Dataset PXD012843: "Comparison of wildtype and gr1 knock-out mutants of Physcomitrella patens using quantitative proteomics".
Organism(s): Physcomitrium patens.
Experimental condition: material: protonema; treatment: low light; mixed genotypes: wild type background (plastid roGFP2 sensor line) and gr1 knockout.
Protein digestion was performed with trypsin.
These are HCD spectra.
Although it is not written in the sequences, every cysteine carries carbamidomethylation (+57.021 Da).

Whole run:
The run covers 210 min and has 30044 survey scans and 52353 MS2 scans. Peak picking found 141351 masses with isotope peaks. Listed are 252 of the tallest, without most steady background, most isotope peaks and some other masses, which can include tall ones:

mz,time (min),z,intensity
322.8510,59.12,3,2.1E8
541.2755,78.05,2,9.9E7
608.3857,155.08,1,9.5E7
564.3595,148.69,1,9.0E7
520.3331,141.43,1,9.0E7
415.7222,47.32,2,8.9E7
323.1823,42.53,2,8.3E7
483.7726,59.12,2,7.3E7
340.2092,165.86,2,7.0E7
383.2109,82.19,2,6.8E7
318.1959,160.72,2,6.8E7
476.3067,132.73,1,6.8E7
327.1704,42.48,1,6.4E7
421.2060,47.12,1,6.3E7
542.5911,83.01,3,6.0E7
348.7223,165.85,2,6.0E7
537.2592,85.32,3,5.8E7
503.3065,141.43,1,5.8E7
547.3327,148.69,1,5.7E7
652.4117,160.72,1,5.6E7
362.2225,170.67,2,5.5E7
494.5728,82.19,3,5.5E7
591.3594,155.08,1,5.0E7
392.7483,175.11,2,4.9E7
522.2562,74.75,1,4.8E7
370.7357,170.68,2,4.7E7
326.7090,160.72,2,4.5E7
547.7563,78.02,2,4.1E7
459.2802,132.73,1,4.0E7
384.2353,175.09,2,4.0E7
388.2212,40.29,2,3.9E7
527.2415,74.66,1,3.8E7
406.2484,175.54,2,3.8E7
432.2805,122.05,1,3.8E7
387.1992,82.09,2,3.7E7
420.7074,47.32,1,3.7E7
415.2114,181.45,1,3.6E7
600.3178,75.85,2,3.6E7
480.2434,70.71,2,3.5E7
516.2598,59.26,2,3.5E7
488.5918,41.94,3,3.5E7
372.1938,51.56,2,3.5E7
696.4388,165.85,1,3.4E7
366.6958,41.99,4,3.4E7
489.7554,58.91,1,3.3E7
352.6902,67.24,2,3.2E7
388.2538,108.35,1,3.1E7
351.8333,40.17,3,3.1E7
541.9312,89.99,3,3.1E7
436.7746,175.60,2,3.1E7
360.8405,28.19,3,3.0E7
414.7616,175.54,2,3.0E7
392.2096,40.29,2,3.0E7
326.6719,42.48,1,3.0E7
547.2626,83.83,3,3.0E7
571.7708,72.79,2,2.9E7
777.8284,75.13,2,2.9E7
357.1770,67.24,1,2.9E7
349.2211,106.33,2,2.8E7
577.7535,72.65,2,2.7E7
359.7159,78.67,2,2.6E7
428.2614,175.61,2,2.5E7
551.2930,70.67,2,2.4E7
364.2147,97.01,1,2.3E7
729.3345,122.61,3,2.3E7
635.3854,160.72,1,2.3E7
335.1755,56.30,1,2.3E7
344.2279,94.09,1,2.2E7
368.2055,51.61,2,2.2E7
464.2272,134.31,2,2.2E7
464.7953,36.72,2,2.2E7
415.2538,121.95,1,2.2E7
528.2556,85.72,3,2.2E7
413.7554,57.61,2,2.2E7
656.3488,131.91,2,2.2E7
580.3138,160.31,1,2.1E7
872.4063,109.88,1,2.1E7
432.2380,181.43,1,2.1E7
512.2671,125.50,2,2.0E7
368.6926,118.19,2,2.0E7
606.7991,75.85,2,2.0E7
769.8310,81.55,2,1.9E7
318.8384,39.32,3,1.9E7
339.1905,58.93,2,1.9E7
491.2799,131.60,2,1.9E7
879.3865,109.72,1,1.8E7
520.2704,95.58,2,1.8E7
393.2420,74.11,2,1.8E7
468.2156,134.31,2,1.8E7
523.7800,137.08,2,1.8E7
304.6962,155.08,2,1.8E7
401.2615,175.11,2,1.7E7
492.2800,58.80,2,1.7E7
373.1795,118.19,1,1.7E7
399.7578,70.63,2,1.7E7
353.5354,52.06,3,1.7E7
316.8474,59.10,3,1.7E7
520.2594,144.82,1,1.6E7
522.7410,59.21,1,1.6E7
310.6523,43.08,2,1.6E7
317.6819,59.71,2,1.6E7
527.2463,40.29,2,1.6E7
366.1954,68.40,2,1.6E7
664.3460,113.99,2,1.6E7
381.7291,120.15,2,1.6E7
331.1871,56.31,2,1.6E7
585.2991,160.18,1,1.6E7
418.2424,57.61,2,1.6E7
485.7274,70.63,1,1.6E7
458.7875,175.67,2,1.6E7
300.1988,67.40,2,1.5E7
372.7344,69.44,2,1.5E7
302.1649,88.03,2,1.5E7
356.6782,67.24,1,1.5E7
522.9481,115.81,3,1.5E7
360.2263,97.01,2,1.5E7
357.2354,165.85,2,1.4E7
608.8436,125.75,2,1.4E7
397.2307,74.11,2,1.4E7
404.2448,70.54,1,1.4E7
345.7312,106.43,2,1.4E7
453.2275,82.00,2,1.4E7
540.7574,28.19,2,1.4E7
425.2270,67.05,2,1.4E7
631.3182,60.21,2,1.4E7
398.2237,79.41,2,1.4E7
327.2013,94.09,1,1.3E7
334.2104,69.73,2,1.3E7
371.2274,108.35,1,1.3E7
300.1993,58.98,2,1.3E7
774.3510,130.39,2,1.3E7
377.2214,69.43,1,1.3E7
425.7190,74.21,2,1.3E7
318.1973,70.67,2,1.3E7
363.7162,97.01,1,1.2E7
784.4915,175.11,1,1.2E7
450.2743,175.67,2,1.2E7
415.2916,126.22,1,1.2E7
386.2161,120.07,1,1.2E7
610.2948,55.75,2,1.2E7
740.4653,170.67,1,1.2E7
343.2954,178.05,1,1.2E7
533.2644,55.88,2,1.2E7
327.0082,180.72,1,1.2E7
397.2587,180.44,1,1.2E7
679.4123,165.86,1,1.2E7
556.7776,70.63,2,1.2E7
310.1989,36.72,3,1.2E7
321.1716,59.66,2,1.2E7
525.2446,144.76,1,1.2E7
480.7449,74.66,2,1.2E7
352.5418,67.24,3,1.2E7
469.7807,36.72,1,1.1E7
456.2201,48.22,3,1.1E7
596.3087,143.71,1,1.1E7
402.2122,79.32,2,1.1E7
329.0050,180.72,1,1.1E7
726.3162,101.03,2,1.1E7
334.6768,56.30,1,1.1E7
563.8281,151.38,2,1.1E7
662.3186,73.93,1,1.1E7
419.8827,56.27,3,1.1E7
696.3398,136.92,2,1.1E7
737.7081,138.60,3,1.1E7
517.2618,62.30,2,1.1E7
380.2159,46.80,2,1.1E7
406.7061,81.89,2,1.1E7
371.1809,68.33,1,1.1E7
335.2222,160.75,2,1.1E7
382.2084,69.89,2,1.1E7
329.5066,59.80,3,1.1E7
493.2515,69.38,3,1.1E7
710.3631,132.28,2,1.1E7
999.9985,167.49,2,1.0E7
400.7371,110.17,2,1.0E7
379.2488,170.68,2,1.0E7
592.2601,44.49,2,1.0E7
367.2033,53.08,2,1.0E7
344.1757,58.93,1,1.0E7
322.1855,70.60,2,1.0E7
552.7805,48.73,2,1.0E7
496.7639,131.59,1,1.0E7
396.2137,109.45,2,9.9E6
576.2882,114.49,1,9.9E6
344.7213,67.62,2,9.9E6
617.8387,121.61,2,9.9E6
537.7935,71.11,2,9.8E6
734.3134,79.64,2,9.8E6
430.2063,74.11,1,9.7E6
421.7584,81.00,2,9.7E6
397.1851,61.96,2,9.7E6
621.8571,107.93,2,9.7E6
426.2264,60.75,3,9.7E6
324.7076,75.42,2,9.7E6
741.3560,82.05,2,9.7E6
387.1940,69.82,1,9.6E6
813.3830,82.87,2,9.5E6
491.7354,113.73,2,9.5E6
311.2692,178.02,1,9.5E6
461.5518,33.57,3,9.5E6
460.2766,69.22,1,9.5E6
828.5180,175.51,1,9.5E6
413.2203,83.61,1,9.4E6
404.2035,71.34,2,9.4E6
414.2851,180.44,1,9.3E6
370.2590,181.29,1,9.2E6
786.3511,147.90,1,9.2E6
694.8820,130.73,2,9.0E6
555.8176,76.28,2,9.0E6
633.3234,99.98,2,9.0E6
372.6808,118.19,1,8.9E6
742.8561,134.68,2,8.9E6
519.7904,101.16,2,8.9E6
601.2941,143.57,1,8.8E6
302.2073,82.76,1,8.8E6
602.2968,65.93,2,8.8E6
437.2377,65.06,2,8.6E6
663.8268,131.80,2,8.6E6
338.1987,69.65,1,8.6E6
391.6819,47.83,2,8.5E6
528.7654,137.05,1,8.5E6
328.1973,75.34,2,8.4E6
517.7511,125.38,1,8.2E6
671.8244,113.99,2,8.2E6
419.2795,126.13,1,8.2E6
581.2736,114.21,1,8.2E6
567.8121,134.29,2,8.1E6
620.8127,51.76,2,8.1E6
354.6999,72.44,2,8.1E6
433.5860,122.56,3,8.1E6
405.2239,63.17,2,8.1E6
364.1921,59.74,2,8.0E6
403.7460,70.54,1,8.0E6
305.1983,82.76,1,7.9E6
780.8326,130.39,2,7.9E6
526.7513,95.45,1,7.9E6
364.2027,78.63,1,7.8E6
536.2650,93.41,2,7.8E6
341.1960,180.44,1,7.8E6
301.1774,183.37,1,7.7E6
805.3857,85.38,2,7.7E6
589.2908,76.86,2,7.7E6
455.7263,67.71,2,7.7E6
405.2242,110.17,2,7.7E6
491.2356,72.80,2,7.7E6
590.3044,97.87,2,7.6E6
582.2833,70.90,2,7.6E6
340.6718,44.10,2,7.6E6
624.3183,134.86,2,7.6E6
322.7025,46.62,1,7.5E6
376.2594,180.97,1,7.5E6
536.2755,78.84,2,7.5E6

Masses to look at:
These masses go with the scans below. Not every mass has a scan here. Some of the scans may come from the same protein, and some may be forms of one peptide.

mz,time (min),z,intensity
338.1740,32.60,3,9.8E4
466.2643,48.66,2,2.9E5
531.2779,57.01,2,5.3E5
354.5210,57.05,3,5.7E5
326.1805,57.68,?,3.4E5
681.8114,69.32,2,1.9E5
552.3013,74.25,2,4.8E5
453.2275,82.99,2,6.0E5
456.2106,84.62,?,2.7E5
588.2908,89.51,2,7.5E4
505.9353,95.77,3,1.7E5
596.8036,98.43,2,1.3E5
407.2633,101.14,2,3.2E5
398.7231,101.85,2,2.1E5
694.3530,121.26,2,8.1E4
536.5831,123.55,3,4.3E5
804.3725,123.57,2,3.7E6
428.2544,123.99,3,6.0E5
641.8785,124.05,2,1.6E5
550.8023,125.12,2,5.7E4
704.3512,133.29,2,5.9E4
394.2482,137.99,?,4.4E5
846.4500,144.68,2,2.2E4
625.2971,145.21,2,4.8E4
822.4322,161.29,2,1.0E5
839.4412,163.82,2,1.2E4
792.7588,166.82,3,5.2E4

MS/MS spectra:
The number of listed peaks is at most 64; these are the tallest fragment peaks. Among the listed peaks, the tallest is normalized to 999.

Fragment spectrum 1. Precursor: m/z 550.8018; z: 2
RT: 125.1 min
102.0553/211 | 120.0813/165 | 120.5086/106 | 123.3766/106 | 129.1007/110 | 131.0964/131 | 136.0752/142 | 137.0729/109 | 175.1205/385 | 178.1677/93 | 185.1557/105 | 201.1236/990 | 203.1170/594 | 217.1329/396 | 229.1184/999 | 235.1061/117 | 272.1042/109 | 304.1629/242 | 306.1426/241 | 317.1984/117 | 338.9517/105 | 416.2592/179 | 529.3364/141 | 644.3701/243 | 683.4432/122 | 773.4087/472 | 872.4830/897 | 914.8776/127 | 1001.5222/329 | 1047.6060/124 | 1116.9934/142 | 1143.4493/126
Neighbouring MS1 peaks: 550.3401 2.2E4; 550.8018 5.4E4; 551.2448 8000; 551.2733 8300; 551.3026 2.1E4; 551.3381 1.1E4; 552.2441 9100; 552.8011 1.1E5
Likeliest peptide: VEVEDILQR [confident]
From: RCK N-terminal domain-containing protein (LOC112288568, A0A2K1JTR1)
Annotated peaks: 102.0553 [imm(E)], 175.1205 [y1], 201.1236 [a2], 229.1184 [b2], 416.2592 [y3], 529.3364 [y4], 644.3701 [y5], 773.4087 [y6], 872.4830 [y7], 1001.5222 [y8]

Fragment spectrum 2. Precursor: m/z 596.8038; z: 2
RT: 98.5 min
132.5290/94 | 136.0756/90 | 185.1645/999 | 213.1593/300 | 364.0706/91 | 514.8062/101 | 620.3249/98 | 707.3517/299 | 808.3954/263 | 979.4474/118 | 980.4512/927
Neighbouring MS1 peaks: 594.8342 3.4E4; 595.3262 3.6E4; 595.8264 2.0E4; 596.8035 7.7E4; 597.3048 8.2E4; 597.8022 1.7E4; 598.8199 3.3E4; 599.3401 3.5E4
Likeliest peptide: VLGDTSGSMLGR [probable]
From: Clp R domain-containing protein (LOC112276563, A0A2K1IG27)
Annotated peaks: 185.1645 [a2], 213.1593 [b2], 620.3249 [y6], 707.3517 [y7], 808.3954 [y8], 980.4512 [y10]

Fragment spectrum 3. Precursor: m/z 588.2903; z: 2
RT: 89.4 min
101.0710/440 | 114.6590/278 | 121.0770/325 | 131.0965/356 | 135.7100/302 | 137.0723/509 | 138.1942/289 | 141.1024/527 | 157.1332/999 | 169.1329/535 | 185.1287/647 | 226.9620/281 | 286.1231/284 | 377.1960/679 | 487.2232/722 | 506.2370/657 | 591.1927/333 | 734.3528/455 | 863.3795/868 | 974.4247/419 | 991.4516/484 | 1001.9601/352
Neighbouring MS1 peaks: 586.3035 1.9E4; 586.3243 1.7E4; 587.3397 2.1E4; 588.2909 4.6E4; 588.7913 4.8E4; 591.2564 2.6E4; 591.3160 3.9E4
Likeliest peptide: LAQEDLEMAR [confident]
From: RCK N-terminal domain-containing protein (LOC112288568, A0A2K1JTR1)
Annotated peaks: 101.0710 [imm(Q)], 157.1332 [a2], 185.1287 [b2], 377.1960 [y3], 487.2232 [y8-H2O(2+)], 506.2370 [y4], 734.3528 [y6], 863.3795 [y7], 974.4247 [y8-NH3], 991.4516 [y8]

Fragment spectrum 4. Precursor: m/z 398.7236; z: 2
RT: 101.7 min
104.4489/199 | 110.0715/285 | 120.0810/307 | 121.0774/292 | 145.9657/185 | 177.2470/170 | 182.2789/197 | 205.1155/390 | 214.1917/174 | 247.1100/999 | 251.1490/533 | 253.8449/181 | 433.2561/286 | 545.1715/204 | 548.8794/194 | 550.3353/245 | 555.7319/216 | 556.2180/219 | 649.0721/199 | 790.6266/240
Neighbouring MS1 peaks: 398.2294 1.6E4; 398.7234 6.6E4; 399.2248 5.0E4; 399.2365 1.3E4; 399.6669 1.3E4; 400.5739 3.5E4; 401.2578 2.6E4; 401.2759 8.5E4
Likeliest peptide: no peptide assigned

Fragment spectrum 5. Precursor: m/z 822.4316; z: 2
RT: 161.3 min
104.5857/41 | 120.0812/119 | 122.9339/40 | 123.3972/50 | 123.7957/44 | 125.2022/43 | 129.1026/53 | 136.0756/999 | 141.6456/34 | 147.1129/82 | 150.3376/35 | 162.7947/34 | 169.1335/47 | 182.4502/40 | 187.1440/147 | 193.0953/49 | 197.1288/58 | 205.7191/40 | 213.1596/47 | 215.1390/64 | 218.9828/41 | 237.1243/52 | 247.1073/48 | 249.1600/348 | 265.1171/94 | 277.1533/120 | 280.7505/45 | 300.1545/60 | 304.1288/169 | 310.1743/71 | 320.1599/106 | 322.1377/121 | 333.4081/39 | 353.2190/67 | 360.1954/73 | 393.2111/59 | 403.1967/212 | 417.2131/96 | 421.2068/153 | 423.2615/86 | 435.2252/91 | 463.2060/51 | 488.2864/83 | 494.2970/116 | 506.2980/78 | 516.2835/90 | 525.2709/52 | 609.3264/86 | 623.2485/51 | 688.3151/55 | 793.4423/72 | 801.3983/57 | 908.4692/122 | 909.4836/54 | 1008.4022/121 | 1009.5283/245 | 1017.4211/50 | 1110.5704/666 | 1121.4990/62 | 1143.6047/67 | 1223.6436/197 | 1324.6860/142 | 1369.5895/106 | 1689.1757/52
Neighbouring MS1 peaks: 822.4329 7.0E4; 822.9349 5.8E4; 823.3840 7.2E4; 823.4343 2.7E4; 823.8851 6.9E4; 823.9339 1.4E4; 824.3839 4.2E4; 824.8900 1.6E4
Likeliest peptide: VGYTITTDALDALYK [confident]
From: Dihydrolipoamide acetyltransferase component of pyruvate dehydrogenase complex (LOC112279806, A0A2K1KW62)
Annotated peaks: 129.1026 [a2], 136.0756 [imm(Y)], 147.1129 [y1], 187.1440 [int TI-CO], 197.1288 [int TI-H2O], 215.1390 [int TI], 237.1243 [int YT-CO], 247.1073 [int YT-H2O], 249.1600 [int LY-CO], 265.1171 [int YT], 277.1533 [int LY], 300.1545 [int DAL], 304.1288 [int GYT-H2O], 310.1743 [y2], 320.1599 [b3], 322.1377 [int GYT], 393.2111 [a4], 403.1967 [b4-H2O], 421.2068 [b4], 423.2615 [y3], 435.2252 [int GYTI], 494.2970 [y4], 516.2835 [b5-H2O], 609.3264 [y5], 793.4423 [y7], 908.4692 [y8], 1009.5283 [y9], 1110.5704 [y10], 1223.6436 [y11], 1324.6860 [y12]

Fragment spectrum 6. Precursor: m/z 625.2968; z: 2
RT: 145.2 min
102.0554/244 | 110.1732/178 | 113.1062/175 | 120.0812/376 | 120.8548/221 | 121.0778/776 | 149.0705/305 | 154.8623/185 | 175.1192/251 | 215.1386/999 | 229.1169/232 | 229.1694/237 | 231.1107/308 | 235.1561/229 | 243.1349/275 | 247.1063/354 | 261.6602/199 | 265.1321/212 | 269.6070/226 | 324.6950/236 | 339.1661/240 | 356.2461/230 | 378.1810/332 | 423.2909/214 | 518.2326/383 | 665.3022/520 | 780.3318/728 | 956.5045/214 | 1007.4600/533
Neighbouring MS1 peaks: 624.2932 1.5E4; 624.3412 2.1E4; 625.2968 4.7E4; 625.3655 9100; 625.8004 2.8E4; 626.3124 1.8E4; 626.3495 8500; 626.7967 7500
Likeliest peptide: EIGGIDFPMDR [likely]; ELAGVDFPMDR [unlikely]
From: Uncharacterized protein (LOC112288327, A9S0G7), if the peptide is right
Annotated peaks for the first candidate: 102.0554 [a1], 120.0812 [imm(F)], 175.1192 [y1], 215.1386 [a2], 229.1169 [int ID], 243.1349 [b2], 339.1661 [b4-H2O], 518.2326 [y4], 665.3022 [y5], 780.3318 [y6], 1007.4600 [y9]

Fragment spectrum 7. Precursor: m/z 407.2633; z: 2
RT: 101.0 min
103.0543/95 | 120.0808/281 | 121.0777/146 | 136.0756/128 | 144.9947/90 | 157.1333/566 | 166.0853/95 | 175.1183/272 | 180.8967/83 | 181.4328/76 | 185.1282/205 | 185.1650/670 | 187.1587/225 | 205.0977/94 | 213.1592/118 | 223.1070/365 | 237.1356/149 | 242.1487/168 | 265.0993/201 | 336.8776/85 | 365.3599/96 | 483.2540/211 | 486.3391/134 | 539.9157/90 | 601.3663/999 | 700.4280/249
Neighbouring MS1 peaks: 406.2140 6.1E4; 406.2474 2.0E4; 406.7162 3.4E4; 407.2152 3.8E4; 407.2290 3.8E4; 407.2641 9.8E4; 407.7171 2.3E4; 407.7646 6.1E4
Likeliest peptide: IVDVLVR [probable]
From: Uridine 5'-monophosphate synthase (LOC112280381, A9RSH8)
Annotated peaks: 175.1183 [y1], 185.1650 [a2], 213.1592 [b2], 486.3391 [y4], 601.3663 [y5], 700.4280 [y6]

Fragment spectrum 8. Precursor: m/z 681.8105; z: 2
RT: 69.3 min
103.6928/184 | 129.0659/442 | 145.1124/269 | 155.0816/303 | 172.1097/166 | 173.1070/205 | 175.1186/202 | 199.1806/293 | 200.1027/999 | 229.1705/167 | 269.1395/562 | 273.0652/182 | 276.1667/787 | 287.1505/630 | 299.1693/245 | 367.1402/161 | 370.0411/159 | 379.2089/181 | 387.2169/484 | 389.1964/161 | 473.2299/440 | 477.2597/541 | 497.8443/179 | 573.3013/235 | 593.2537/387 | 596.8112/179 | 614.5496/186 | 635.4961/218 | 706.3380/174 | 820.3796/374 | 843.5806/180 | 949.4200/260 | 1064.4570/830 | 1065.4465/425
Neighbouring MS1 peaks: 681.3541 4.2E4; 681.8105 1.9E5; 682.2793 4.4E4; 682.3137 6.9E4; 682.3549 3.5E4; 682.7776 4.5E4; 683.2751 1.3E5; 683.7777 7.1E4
Likeliest peptide: GAAVDENLSDDTR [confident]
From: Small ribosomal subunit protein uS5c (LOC112290440, A0A2K1L6W8)
Annotated peaks: 129.0659 [b2], 172.1097 [a3], 175.1186 [y1], 200.1027 [b3], 276.1667 [y2], 299.1693 [b4], 593.2537 [y5], 706.3380 [y6], 820.3796 [y7], 949.4200 [y8], 1064.4570 [y9]

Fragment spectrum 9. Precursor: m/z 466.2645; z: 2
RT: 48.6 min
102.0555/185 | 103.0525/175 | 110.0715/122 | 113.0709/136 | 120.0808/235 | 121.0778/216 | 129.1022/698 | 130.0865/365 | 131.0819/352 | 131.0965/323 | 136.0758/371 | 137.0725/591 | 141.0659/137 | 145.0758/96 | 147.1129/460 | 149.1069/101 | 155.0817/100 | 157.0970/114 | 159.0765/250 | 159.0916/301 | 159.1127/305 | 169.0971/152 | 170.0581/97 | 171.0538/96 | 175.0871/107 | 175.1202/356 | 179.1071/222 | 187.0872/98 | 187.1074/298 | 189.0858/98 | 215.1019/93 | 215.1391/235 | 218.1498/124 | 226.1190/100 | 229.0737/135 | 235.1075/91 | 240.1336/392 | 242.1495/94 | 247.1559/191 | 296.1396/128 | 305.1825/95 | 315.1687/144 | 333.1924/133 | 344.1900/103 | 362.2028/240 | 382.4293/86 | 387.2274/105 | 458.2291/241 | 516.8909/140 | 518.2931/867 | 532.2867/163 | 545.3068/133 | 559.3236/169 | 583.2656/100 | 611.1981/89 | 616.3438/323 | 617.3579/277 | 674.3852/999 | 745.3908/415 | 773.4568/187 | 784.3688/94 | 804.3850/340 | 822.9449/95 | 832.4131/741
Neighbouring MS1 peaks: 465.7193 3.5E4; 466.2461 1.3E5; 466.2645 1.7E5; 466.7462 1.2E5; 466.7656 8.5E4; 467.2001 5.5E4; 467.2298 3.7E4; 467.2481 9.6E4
Likeliest peptide: GTVGVGVGSAK [confident]
From: Small ribosomal subunit protein uS5c (LOC112290440, A0A2K1L6W8)
Annotated peaks: 129.1022 [y1-H2O], 130.0865 [y1-NH3], 131.0819 [a2], 141.0659 [b2-H2O], 147.1129 [y1], 159.0765 [b2], 218.1498 [y2], 240.1336 [b3-H2O], 305.1825 [y3], 315.1687 [b4], 344.1900 [y4-H2O], 362.2028 [y4], 387.2274 [y9(2+)], 518.2931 [y6], 617.3579 [y7], 674.3852 [y8], 773.4568 [y9]

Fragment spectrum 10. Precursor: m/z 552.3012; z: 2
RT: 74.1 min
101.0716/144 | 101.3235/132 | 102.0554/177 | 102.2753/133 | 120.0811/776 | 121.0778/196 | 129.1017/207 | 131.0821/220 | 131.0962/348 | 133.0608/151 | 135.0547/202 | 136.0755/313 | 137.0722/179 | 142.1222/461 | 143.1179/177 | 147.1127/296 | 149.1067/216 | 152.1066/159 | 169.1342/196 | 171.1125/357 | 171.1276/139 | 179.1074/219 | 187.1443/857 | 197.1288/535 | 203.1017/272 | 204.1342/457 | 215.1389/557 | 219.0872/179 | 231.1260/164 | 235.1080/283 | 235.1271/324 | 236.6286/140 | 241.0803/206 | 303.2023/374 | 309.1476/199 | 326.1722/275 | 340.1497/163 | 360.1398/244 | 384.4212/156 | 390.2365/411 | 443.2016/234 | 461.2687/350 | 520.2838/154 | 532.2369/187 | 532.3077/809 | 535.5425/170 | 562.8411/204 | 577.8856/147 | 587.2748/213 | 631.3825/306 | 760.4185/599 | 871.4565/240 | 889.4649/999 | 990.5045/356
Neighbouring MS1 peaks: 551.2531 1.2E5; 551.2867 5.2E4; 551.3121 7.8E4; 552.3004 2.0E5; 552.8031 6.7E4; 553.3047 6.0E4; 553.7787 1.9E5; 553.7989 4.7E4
Likeliest peptide: LTEEVAASVGK [confident]
From: Uridine 5'-monophosphate synthase (LOC112280381, A9RSH8)
Annotated peaks: 102.0554 [imm(E)], 129.1017 [y1-H2O], 143.1179 [int VA-CO], 147.1127 [y1], 171.1125 [int VA], 187.1443 [a2], 197.1288 [b2-H2O], 204.1342 [y2], 215.1389 [b2], 303.2023 [y3], 326.1722 [b3-H2O], 360.1398 [int TEE], 390.2365 [y4], 461.2687 [y5], 532.3077 [y6], 631.3825 [y7], 760.4185 [y8], 871.4565 [y9-H2O], 889.4649 [y9], 990.5045 [y10]

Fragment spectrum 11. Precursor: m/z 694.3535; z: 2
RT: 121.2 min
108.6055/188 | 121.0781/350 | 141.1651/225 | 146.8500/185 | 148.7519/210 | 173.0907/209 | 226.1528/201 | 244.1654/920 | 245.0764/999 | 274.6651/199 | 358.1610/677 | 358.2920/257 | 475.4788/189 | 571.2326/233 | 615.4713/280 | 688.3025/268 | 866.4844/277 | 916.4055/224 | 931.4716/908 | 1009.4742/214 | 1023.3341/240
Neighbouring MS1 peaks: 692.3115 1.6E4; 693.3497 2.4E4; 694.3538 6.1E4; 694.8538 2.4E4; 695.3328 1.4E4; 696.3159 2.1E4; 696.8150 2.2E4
Likeliest peptide: EDLVTADDVSVPK [probable]
From: Calnexin (LOC112290630, A0A2K1JLV1)
Annotated peaks: 173.0907 [int TA], 226.1528 [y2-H2O], 244.1654 [y2], 245.0764 [b2], 358.1610 [b3], 931.4716 [y9]

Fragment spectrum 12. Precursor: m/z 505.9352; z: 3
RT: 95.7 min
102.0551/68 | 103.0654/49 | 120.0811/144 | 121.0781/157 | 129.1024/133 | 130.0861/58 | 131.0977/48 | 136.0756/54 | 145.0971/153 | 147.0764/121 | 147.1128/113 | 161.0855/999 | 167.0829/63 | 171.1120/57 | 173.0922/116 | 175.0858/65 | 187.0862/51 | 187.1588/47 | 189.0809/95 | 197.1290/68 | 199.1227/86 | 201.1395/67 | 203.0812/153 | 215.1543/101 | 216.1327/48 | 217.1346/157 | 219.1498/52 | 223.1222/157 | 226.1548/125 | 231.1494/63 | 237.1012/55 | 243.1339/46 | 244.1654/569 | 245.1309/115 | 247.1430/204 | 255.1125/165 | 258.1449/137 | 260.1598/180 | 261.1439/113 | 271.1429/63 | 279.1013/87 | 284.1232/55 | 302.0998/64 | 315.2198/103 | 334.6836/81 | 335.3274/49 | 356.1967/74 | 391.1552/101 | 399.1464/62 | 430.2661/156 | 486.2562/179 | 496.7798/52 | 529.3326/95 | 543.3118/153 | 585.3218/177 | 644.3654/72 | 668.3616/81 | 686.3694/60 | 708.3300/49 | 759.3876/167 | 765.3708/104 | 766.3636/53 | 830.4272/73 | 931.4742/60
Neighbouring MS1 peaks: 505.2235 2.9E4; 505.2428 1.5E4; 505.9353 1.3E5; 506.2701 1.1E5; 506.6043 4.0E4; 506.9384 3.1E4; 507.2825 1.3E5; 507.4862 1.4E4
Against scan 11, the neutral mass is about 128.09 Da heavier. Shared peaks include scan 11's y2 and y9. Moved by the same mass: scan 11's b3 to 486.2562 (b4 here).
Likeliest peptide: KEDLVTADDVSVPK [confident]
From: Calnexin (LOC112290630, A0A2K1JLV1)
Annotated peaks: 102.0551 [imm(E)], 129.1024 [y1-H2O], 130.0861 [y1-NH3], 147.1128 [y1], 226.1548 [y2-H2O], 244.1654 [y2], 258.1449 [b2], 302.0998 [int ADD], 334.6836 [b6-H2O(2+)], 430.2661 [y4], 486.2562 [b4], 529.3326 [y5], 585.3218 [b5], 644.3654 [y6], 668.3616 [b6-H2O], 686.3694 [b6], 759.3876 [y7], 830.4272 [y8], 931.4742 [y9]

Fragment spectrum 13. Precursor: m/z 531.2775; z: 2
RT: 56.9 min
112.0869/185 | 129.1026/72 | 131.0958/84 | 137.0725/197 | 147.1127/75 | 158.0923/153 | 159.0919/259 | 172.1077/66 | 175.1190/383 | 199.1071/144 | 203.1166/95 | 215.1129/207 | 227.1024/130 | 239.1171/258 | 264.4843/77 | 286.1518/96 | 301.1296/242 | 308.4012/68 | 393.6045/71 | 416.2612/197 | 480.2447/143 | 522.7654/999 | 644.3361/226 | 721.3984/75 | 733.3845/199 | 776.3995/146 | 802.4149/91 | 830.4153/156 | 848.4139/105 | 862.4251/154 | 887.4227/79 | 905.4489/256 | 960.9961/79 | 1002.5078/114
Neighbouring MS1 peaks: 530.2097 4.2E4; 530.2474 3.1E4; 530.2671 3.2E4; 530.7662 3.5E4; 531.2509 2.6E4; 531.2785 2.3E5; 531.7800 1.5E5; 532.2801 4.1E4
Likeliest peptide: RESASLWGR [confident]
From: Photosystem II protein D1 (psbA, Q6YXN7)
Annotated peaks: 112.0869 [imm(R-NH3)], 158.0923 [y1-NH3], 159.0919 [imm(W)], 175.1190 [y1], 215.1129 [y2-NH3], 286.1518 [b2], 522.7654 [p-NH3(2+)], 644.3361 [b6], 776.3995 [y7], 802.4149 [a7], 830.4153 [b7], 905.4489 [y8]

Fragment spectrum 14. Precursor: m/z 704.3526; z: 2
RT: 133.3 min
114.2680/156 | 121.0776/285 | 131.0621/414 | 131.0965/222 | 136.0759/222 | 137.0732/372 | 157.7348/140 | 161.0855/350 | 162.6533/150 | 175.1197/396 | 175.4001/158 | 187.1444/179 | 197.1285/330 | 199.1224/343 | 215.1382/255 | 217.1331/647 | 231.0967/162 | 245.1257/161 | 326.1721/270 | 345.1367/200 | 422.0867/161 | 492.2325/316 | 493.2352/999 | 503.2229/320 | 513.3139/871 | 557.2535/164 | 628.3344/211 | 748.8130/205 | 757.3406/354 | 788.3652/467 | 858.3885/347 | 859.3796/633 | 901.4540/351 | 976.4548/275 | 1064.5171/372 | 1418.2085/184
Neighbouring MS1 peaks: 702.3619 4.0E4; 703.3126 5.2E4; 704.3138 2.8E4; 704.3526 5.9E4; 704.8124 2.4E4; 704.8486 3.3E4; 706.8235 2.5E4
Likeliest peptide: ITEYLCDPLQR [confident]
From: Beta-adaptin-like protein (LOC112290083, A9S2H0)
Annotated peaks: 136.0759 [imm(Y)], 175.1197 [y1], 187.1444 [a2], 197.1285 [b2-H2O], 215.1382 [b2], 326.1721 [b3-H2O], 513.3139 [y4], 628.3344 [y5], 788.3652 [y6], 901.4540 [y7], 1064.5171 [y8]

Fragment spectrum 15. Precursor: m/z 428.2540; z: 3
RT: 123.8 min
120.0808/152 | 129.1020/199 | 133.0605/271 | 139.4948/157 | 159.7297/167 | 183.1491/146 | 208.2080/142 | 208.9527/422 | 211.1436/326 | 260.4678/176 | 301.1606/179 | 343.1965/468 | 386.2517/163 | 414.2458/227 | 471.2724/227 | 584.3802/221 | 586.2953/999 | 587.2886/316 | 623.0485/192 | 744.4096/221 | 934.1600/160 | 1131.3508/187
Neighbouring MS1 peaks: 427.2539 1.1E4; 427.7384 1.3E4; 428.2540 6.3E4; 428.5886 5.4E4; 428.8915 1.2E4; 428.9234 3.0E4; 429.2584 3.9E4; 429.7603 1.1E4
Likeliest peptide: RSGLGDILKPLN [confident]
From: Photosystem II reaction center protein H (psbH, Q6YXN1)
Annotated peaks: 133.0605 [y1], 183.1491 [int PL-CO], 211.1436 [int PL], 301.1606 [b3], 343.1965 [y3], 386.2517 [a4], 414.2458 [b4], 471.2724 [b5], 584.3802 [y5], 586.2953 [b6]

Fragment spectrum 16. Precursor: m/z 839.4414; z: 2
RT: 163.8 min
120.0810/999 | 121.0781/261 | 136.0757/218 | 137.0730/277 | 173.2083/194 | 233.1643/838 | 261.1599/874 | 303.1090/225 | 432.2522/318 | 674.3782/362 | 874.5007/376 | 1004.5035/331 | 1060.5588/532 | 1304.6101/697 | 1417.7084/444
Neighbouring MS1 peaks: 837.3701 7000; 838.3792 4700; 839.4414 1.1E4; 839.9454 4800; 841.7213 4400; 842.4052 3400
Likeliest peptide: LFLDEGETVIETVGR [probable]
From: C-terminal processing peptidase (LOC112293376, A0A7I4B386)
Annotated peaks: 120.0810 [imm(F)], 233.1643 [a2], 261.1599 [b2], 432.2522 [y4], 674.3782 [y6], 874.5007 [y8], 1004.5035 [b9], 1060.5588 [y10], 1304.6101 [y12], 1417.7084 [y13]

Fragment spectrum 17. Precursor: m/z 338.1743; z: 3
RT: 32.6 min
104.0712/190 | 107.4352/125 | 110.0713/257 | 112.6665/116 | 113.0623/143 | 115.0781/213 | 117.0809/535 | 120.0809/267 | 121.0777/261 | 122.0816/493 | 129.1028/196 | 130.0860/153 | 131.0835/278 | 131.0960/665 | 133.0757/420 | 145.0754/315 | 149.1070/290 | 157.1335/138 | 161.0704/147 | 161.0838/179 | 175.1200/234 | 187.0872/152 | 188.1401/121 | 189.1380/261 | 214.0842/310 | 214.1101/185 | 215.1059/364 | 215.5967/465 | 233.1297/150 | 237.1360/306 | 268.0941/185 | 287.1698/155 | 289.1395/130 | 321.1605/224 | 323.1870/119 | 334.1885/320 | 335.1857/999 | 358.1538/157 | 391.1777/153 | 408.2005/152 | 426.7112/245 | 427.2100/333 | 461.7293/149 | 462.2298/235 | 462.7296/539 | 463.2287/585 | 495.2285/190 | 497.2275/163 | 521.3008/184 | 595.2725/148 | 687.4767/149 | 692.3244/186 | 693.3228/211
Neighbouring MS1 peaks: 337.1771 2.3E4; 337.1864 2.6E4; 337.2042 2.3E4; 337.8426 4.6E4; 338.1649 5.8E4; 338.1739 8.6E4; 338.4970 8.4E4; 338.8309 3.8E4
Likeliest peptide: not identified

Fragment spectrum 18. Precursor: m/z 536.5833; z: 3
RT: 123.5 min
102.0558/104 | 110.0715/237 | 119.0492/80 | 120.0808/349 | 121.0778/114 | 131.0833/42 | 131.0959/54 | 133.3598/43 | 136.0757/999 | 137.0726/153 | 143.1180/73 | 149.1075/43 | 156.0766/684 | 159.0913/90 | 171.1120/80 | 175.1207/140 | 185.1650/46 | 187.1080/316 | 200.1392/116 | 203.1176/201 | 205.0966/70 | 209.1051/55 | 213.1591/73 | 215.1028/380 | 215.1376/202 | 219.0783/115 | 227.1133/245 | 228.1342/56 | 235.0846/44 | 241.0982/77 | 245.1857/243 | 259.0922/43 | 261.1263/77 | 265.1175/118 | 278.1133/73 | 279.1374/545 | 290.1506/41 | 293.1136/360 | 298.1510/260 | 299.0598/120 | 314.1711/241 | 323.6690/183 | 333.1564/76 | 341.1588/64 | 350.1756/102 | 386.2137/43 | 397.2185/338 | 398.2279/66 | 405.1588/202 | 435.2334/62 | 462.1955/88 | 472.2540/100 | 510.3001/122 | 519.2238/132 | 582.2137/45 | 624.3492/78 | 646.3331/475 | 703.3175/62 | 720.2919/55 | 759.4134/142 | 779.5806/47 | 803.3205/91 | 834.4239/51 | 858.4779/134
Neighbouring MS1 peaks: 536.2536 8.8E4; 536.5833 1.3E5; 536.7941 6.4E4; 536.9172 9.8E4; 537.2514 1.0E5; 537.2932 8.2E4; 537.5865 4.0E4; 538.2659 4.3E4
Likeliest peptide: FGQEEETYNIVAAH [confident]
From: Photosystem II protein D1 (psbA, Q6YXN7)
Annotated peaks: 102.0558 [imm(E)], 110.0715 [imm(H)], 120.0808 [imm(F)], 136.0757 [imm(Y)], 156.0766 [y1], 205.0966 [b2], 209.1051 [y2-H2O], 227.1133 [y2], 298.1510 [y3], 333.1564 [b3], 397.2185 [y4], 462.1955 [b4], 510.3001 [y5], 624.3492 [y6], 720.2919 [b6], 803.3205 [b7-H2O]

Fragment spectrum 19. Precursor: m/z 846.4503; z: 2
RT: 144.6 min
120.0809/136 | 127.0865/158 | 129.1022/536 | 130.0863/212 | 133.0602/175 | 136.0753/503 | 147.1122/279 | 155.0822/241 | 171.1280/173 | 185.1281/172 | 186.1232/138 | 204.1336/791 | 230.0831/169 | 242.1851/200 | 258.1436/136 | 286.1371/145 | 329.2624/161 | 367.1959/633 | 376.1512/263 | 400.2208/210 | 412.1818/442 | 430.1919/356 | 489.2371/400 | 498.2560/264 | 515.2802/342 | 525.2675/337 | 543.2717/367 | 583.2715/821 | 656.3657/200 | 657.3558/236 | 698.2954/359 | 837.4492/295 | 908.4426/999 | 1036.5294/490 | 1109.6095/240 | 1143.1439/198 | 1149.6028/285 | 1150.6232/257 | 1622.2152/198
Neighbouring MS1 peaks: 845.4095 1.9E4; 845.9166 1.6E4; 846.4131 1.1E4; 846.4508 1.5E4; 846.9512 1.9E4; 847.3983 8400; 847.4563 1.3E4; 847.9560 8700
Likeliest peptide: SGLGDILKPLN(+0.98)SEYGK [confident]
From: Photosystem II reaction center protein H (psbH, Q6YXN1)
Annotated peaks: 129.1022 [y1-H2O], 130.0863 [y1-NH3], 136.0753 [imm(Y)], 147.1122 [y1], 186.1232 [y2-H2O], 204.1336 [y2], 242.1851 [int LK], 258.1436 [b3], 286.1371 [int LGD], 367.1959 [y3], 412.1818 [b5-H2O], 430.1919 [b5], 515.2802 [a6], 525.2675 [b6-H2O], 543.2717 [b6], 583.2715 [y5], 656.3657 [b7], 698.2954 [y6], 837.4492 [p-H2O(2+)], 908.4426 [y8], 1036.5294 [y9], 1109.6095 [b11], 1149.6028 [y10]

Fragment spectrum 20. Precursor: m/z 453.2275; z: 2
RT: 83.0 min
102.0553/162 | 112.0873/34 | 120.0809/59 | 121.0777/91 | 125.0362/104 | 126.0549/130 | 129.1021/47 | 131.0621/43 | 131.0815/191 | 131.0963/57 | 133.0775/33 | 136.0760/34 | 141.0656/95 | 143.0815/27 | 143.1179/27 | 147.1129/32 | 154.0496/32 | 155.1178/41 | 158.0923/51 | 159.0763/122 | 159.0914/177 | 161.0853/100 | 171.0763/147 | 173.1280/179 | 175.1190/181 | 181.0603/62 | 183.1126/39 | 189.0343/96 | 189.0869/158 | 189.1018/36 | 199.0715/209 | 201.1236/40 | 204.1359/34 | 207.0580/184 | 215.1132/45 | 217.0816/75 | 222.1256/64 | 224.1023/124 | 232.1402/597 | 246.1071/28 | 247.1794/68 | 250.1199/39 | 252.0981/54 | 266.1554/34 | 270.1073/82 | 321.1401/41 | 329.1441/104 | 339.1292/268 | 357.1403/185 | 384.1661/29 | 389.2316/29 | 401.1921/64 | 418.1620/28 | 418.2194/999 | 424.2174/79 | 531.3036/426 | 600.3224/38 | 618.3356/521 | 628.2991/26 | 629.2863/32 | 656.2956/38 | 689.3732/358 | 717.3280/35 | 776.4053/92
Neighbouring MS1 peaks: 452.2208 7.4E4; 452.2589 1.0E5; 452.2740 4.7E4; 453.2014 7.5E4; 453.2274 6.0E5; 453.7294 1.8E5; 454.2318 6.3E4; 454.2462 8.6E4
Likeliest peptide: ESASLWGR [confident]
From: Photosystem II protein D1 (psbA, Q6YXN7)
Annotated peaks: 102.0553 [a1], 112.0873 [imm(R-NH3)], 131.0815 [int SA-CO], 141.0656 [int SA-H2O], 158.0923 [y1-NH3], 159.0763 [int SA], 159.0914 [imm(W)], 173.1280 [int SL-CO], 175.1190 [y1], 183.1126 [int SL-H2O], 189.0869 [a2], 199.0715 [b2-H2O], 201.1236 [int SL], 215.1132 [y2-NH3], 217.0816 [b2], 232.1402 [y2], 246.1071 [int SAS], 266.1554 [y4(2+)], 270.1073 [b3-H2O], 357.1403 [b4-H2O], 401.1921 [y3-NH3], 418.2194 [y3], 531.3036 [y4], 600.3224 [y5-H2O], 618.3356 [y5], 689.3732 [y6], 776.4053 [y7]

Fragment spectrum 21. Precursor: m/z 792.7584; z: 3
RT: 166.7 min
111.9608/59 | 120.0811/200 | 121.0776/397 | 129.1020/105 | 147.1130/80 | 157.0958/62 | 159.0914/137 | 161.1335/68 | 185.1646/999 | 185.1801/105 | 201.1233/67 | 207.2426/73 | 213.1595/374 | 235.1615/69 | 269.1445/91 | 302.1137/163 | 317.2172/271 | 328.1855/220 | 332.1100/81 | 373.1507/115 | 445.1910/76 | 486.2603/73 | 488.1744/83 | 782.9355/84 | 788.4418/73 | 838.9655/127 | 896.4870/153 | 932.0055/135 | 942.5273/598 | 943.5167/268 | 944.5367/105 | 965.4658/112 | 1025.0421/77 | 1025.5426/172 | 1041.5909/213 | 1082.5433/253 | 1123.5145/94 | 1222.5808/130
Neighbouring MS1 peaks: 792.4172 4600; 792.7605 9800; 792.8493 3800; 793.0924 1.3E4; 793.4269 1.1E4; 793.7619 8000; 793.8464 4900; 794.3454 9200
Likeliest peptide: IVDWADITNAHVVPGSGIVDGLK [probable]
From: Uridine 5'-monophosphate synthase (LOC112280381, A9RSH8)
Annotated peaks: 129.1020 [y1-H2O], 147.1130 [y1], 159.0914 [imm(W)], 185.1646 [a2], 213.1595 [b2], 302.1137 [int DW], 317.2172 [y3], 328.1855 [b3], 373.1507 [int DWA], 488.1744 [int DWAD], 788.4418 [y8], 838.9655 [y17(2+)], 896.4870 [y18(2+)], 932.0055 [y19(2+)], 942.5273 [y10], 1025.0421 [y20(2+)], 1025.5426 [y20(2+) M+1], 1041.5909 [y11], 1082.5433 [y21(2+)]

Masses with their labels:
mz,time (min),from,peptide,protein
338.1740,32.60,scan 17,unknown,-
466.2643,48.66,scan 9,GTVGVGVGSAK,Small ribosomal subunit protein uS5c (A0A2K1L6W8)
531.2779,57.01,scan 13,RESASLWGR,psbA
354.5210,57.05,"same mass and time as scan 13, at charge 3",RESASLWGR,psbA
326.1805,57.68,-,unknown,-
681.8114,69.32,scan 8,GAAVDENLSDDTR,Small ribosomal subunit protein uS5c (A0A2K1L6W8)
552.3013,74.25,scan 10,LTEEVAASVGK,Uridine 5'-monophosphate synthase (A9RSH8)
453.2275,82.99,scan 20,ESASLWGR,psbA
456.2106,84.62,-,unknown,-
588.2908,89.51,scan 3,LAQEDLEMAR,RCK N-terminal domain-containing protein (A0A2K1JTR1)
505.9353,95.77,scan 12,KEDLVTADDVSVPK,Calnexin (A0A2K1JLV1)
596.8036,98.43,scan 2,VLGDTSGSMLGR,Clp R domain-containing protein (A0A2K1IG27)
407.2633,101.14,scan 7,IVDVLVR,Uridine 5'-monophosphate synthase (A9RSH8)
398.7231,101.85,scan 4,unknown,-
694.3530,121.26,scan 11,EDLVTADDVSVPK,Calnexin (A0A2K1JLV1)
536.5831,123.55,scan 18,FGQEEETYNIVAAH,psbA
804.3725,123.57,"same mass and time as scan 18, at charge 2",FGQEEETYNIVAAH,psbA
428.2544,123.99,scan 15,RSGLGDILKPLN,psbH
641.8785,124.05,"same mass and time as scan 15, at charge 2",RSGLGDILKPLN,psbH
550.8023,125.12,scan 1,VEVEDILQR,RCK N-terminal domain-containing protein (A0A2K1JTR1)
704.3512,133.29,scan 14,ITEYLCDPLQR,Beta-adaptin-like protein (A9S2H0)
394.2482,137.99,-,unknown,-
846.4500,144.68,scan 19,SGLGDILKPLN(+0.98)SEYGK,psbH
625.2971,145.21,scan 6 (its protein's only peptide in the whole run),EIGGIDFPMDR (uncertain),"Uncharacterized protein (A9S0G7), if the peptide is right (rests on one peptide)"
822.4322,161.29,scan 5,VGYTITTDALDALYK,Dihydrolipoamide acetyltransferase component of pyruvate dehydrogenase complex (A0A2K1KW62)
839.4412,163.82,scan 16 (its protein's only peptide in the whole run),LFLDEGETVIETVGR,C-terminal processing peptidase (A0A7I4B386) (rests on one peptide)
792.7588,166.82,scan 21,IVDWADITNAHVVPGSGIVDGLK,Uridine 5'-monophosphate synthase (A9RSH8)

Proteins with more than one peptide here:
- Scans 1 and 3: 2 peptides of RCK N-terminal domain-containing protein (LOC112288568, A0A2K1JTR1). These scans cover residues 156-165 and 201-209 of its 1226 residues.
- Scans 7, 10 and 21: 3 peptides of Uridine 5'-monophosphate synthase (LOC112280381, A9RSH8). These scans cover residues 175-181, 185-195 and 326-348 of its 476 residues.
- Scans 8 and 9: 2 peptides of Small ribosomal subunit protein uS5c (LOC112290440, A0A2K1L6W8). These scans cover residues 108-120 and 169-179 of its 292 residues.
- Scans 11 and 12: 2 peptides of Calnexin (LOC112290630, A0A2K1JLV1). These scans cover residues 505-518 of its 548 residues.
- Scans 13, 18 and 20: 3 peptides of Photosystem II protein D1 (psbA, Q6YXN7). These scans cover residues 8-16 and 239-252 of its 353 residues.
- Scans 15 and 19: 2 peptides of Photosystem II reaction center protein H (psbH, Q6YXN1). These scans cover residues 16-32 of its 74 residues.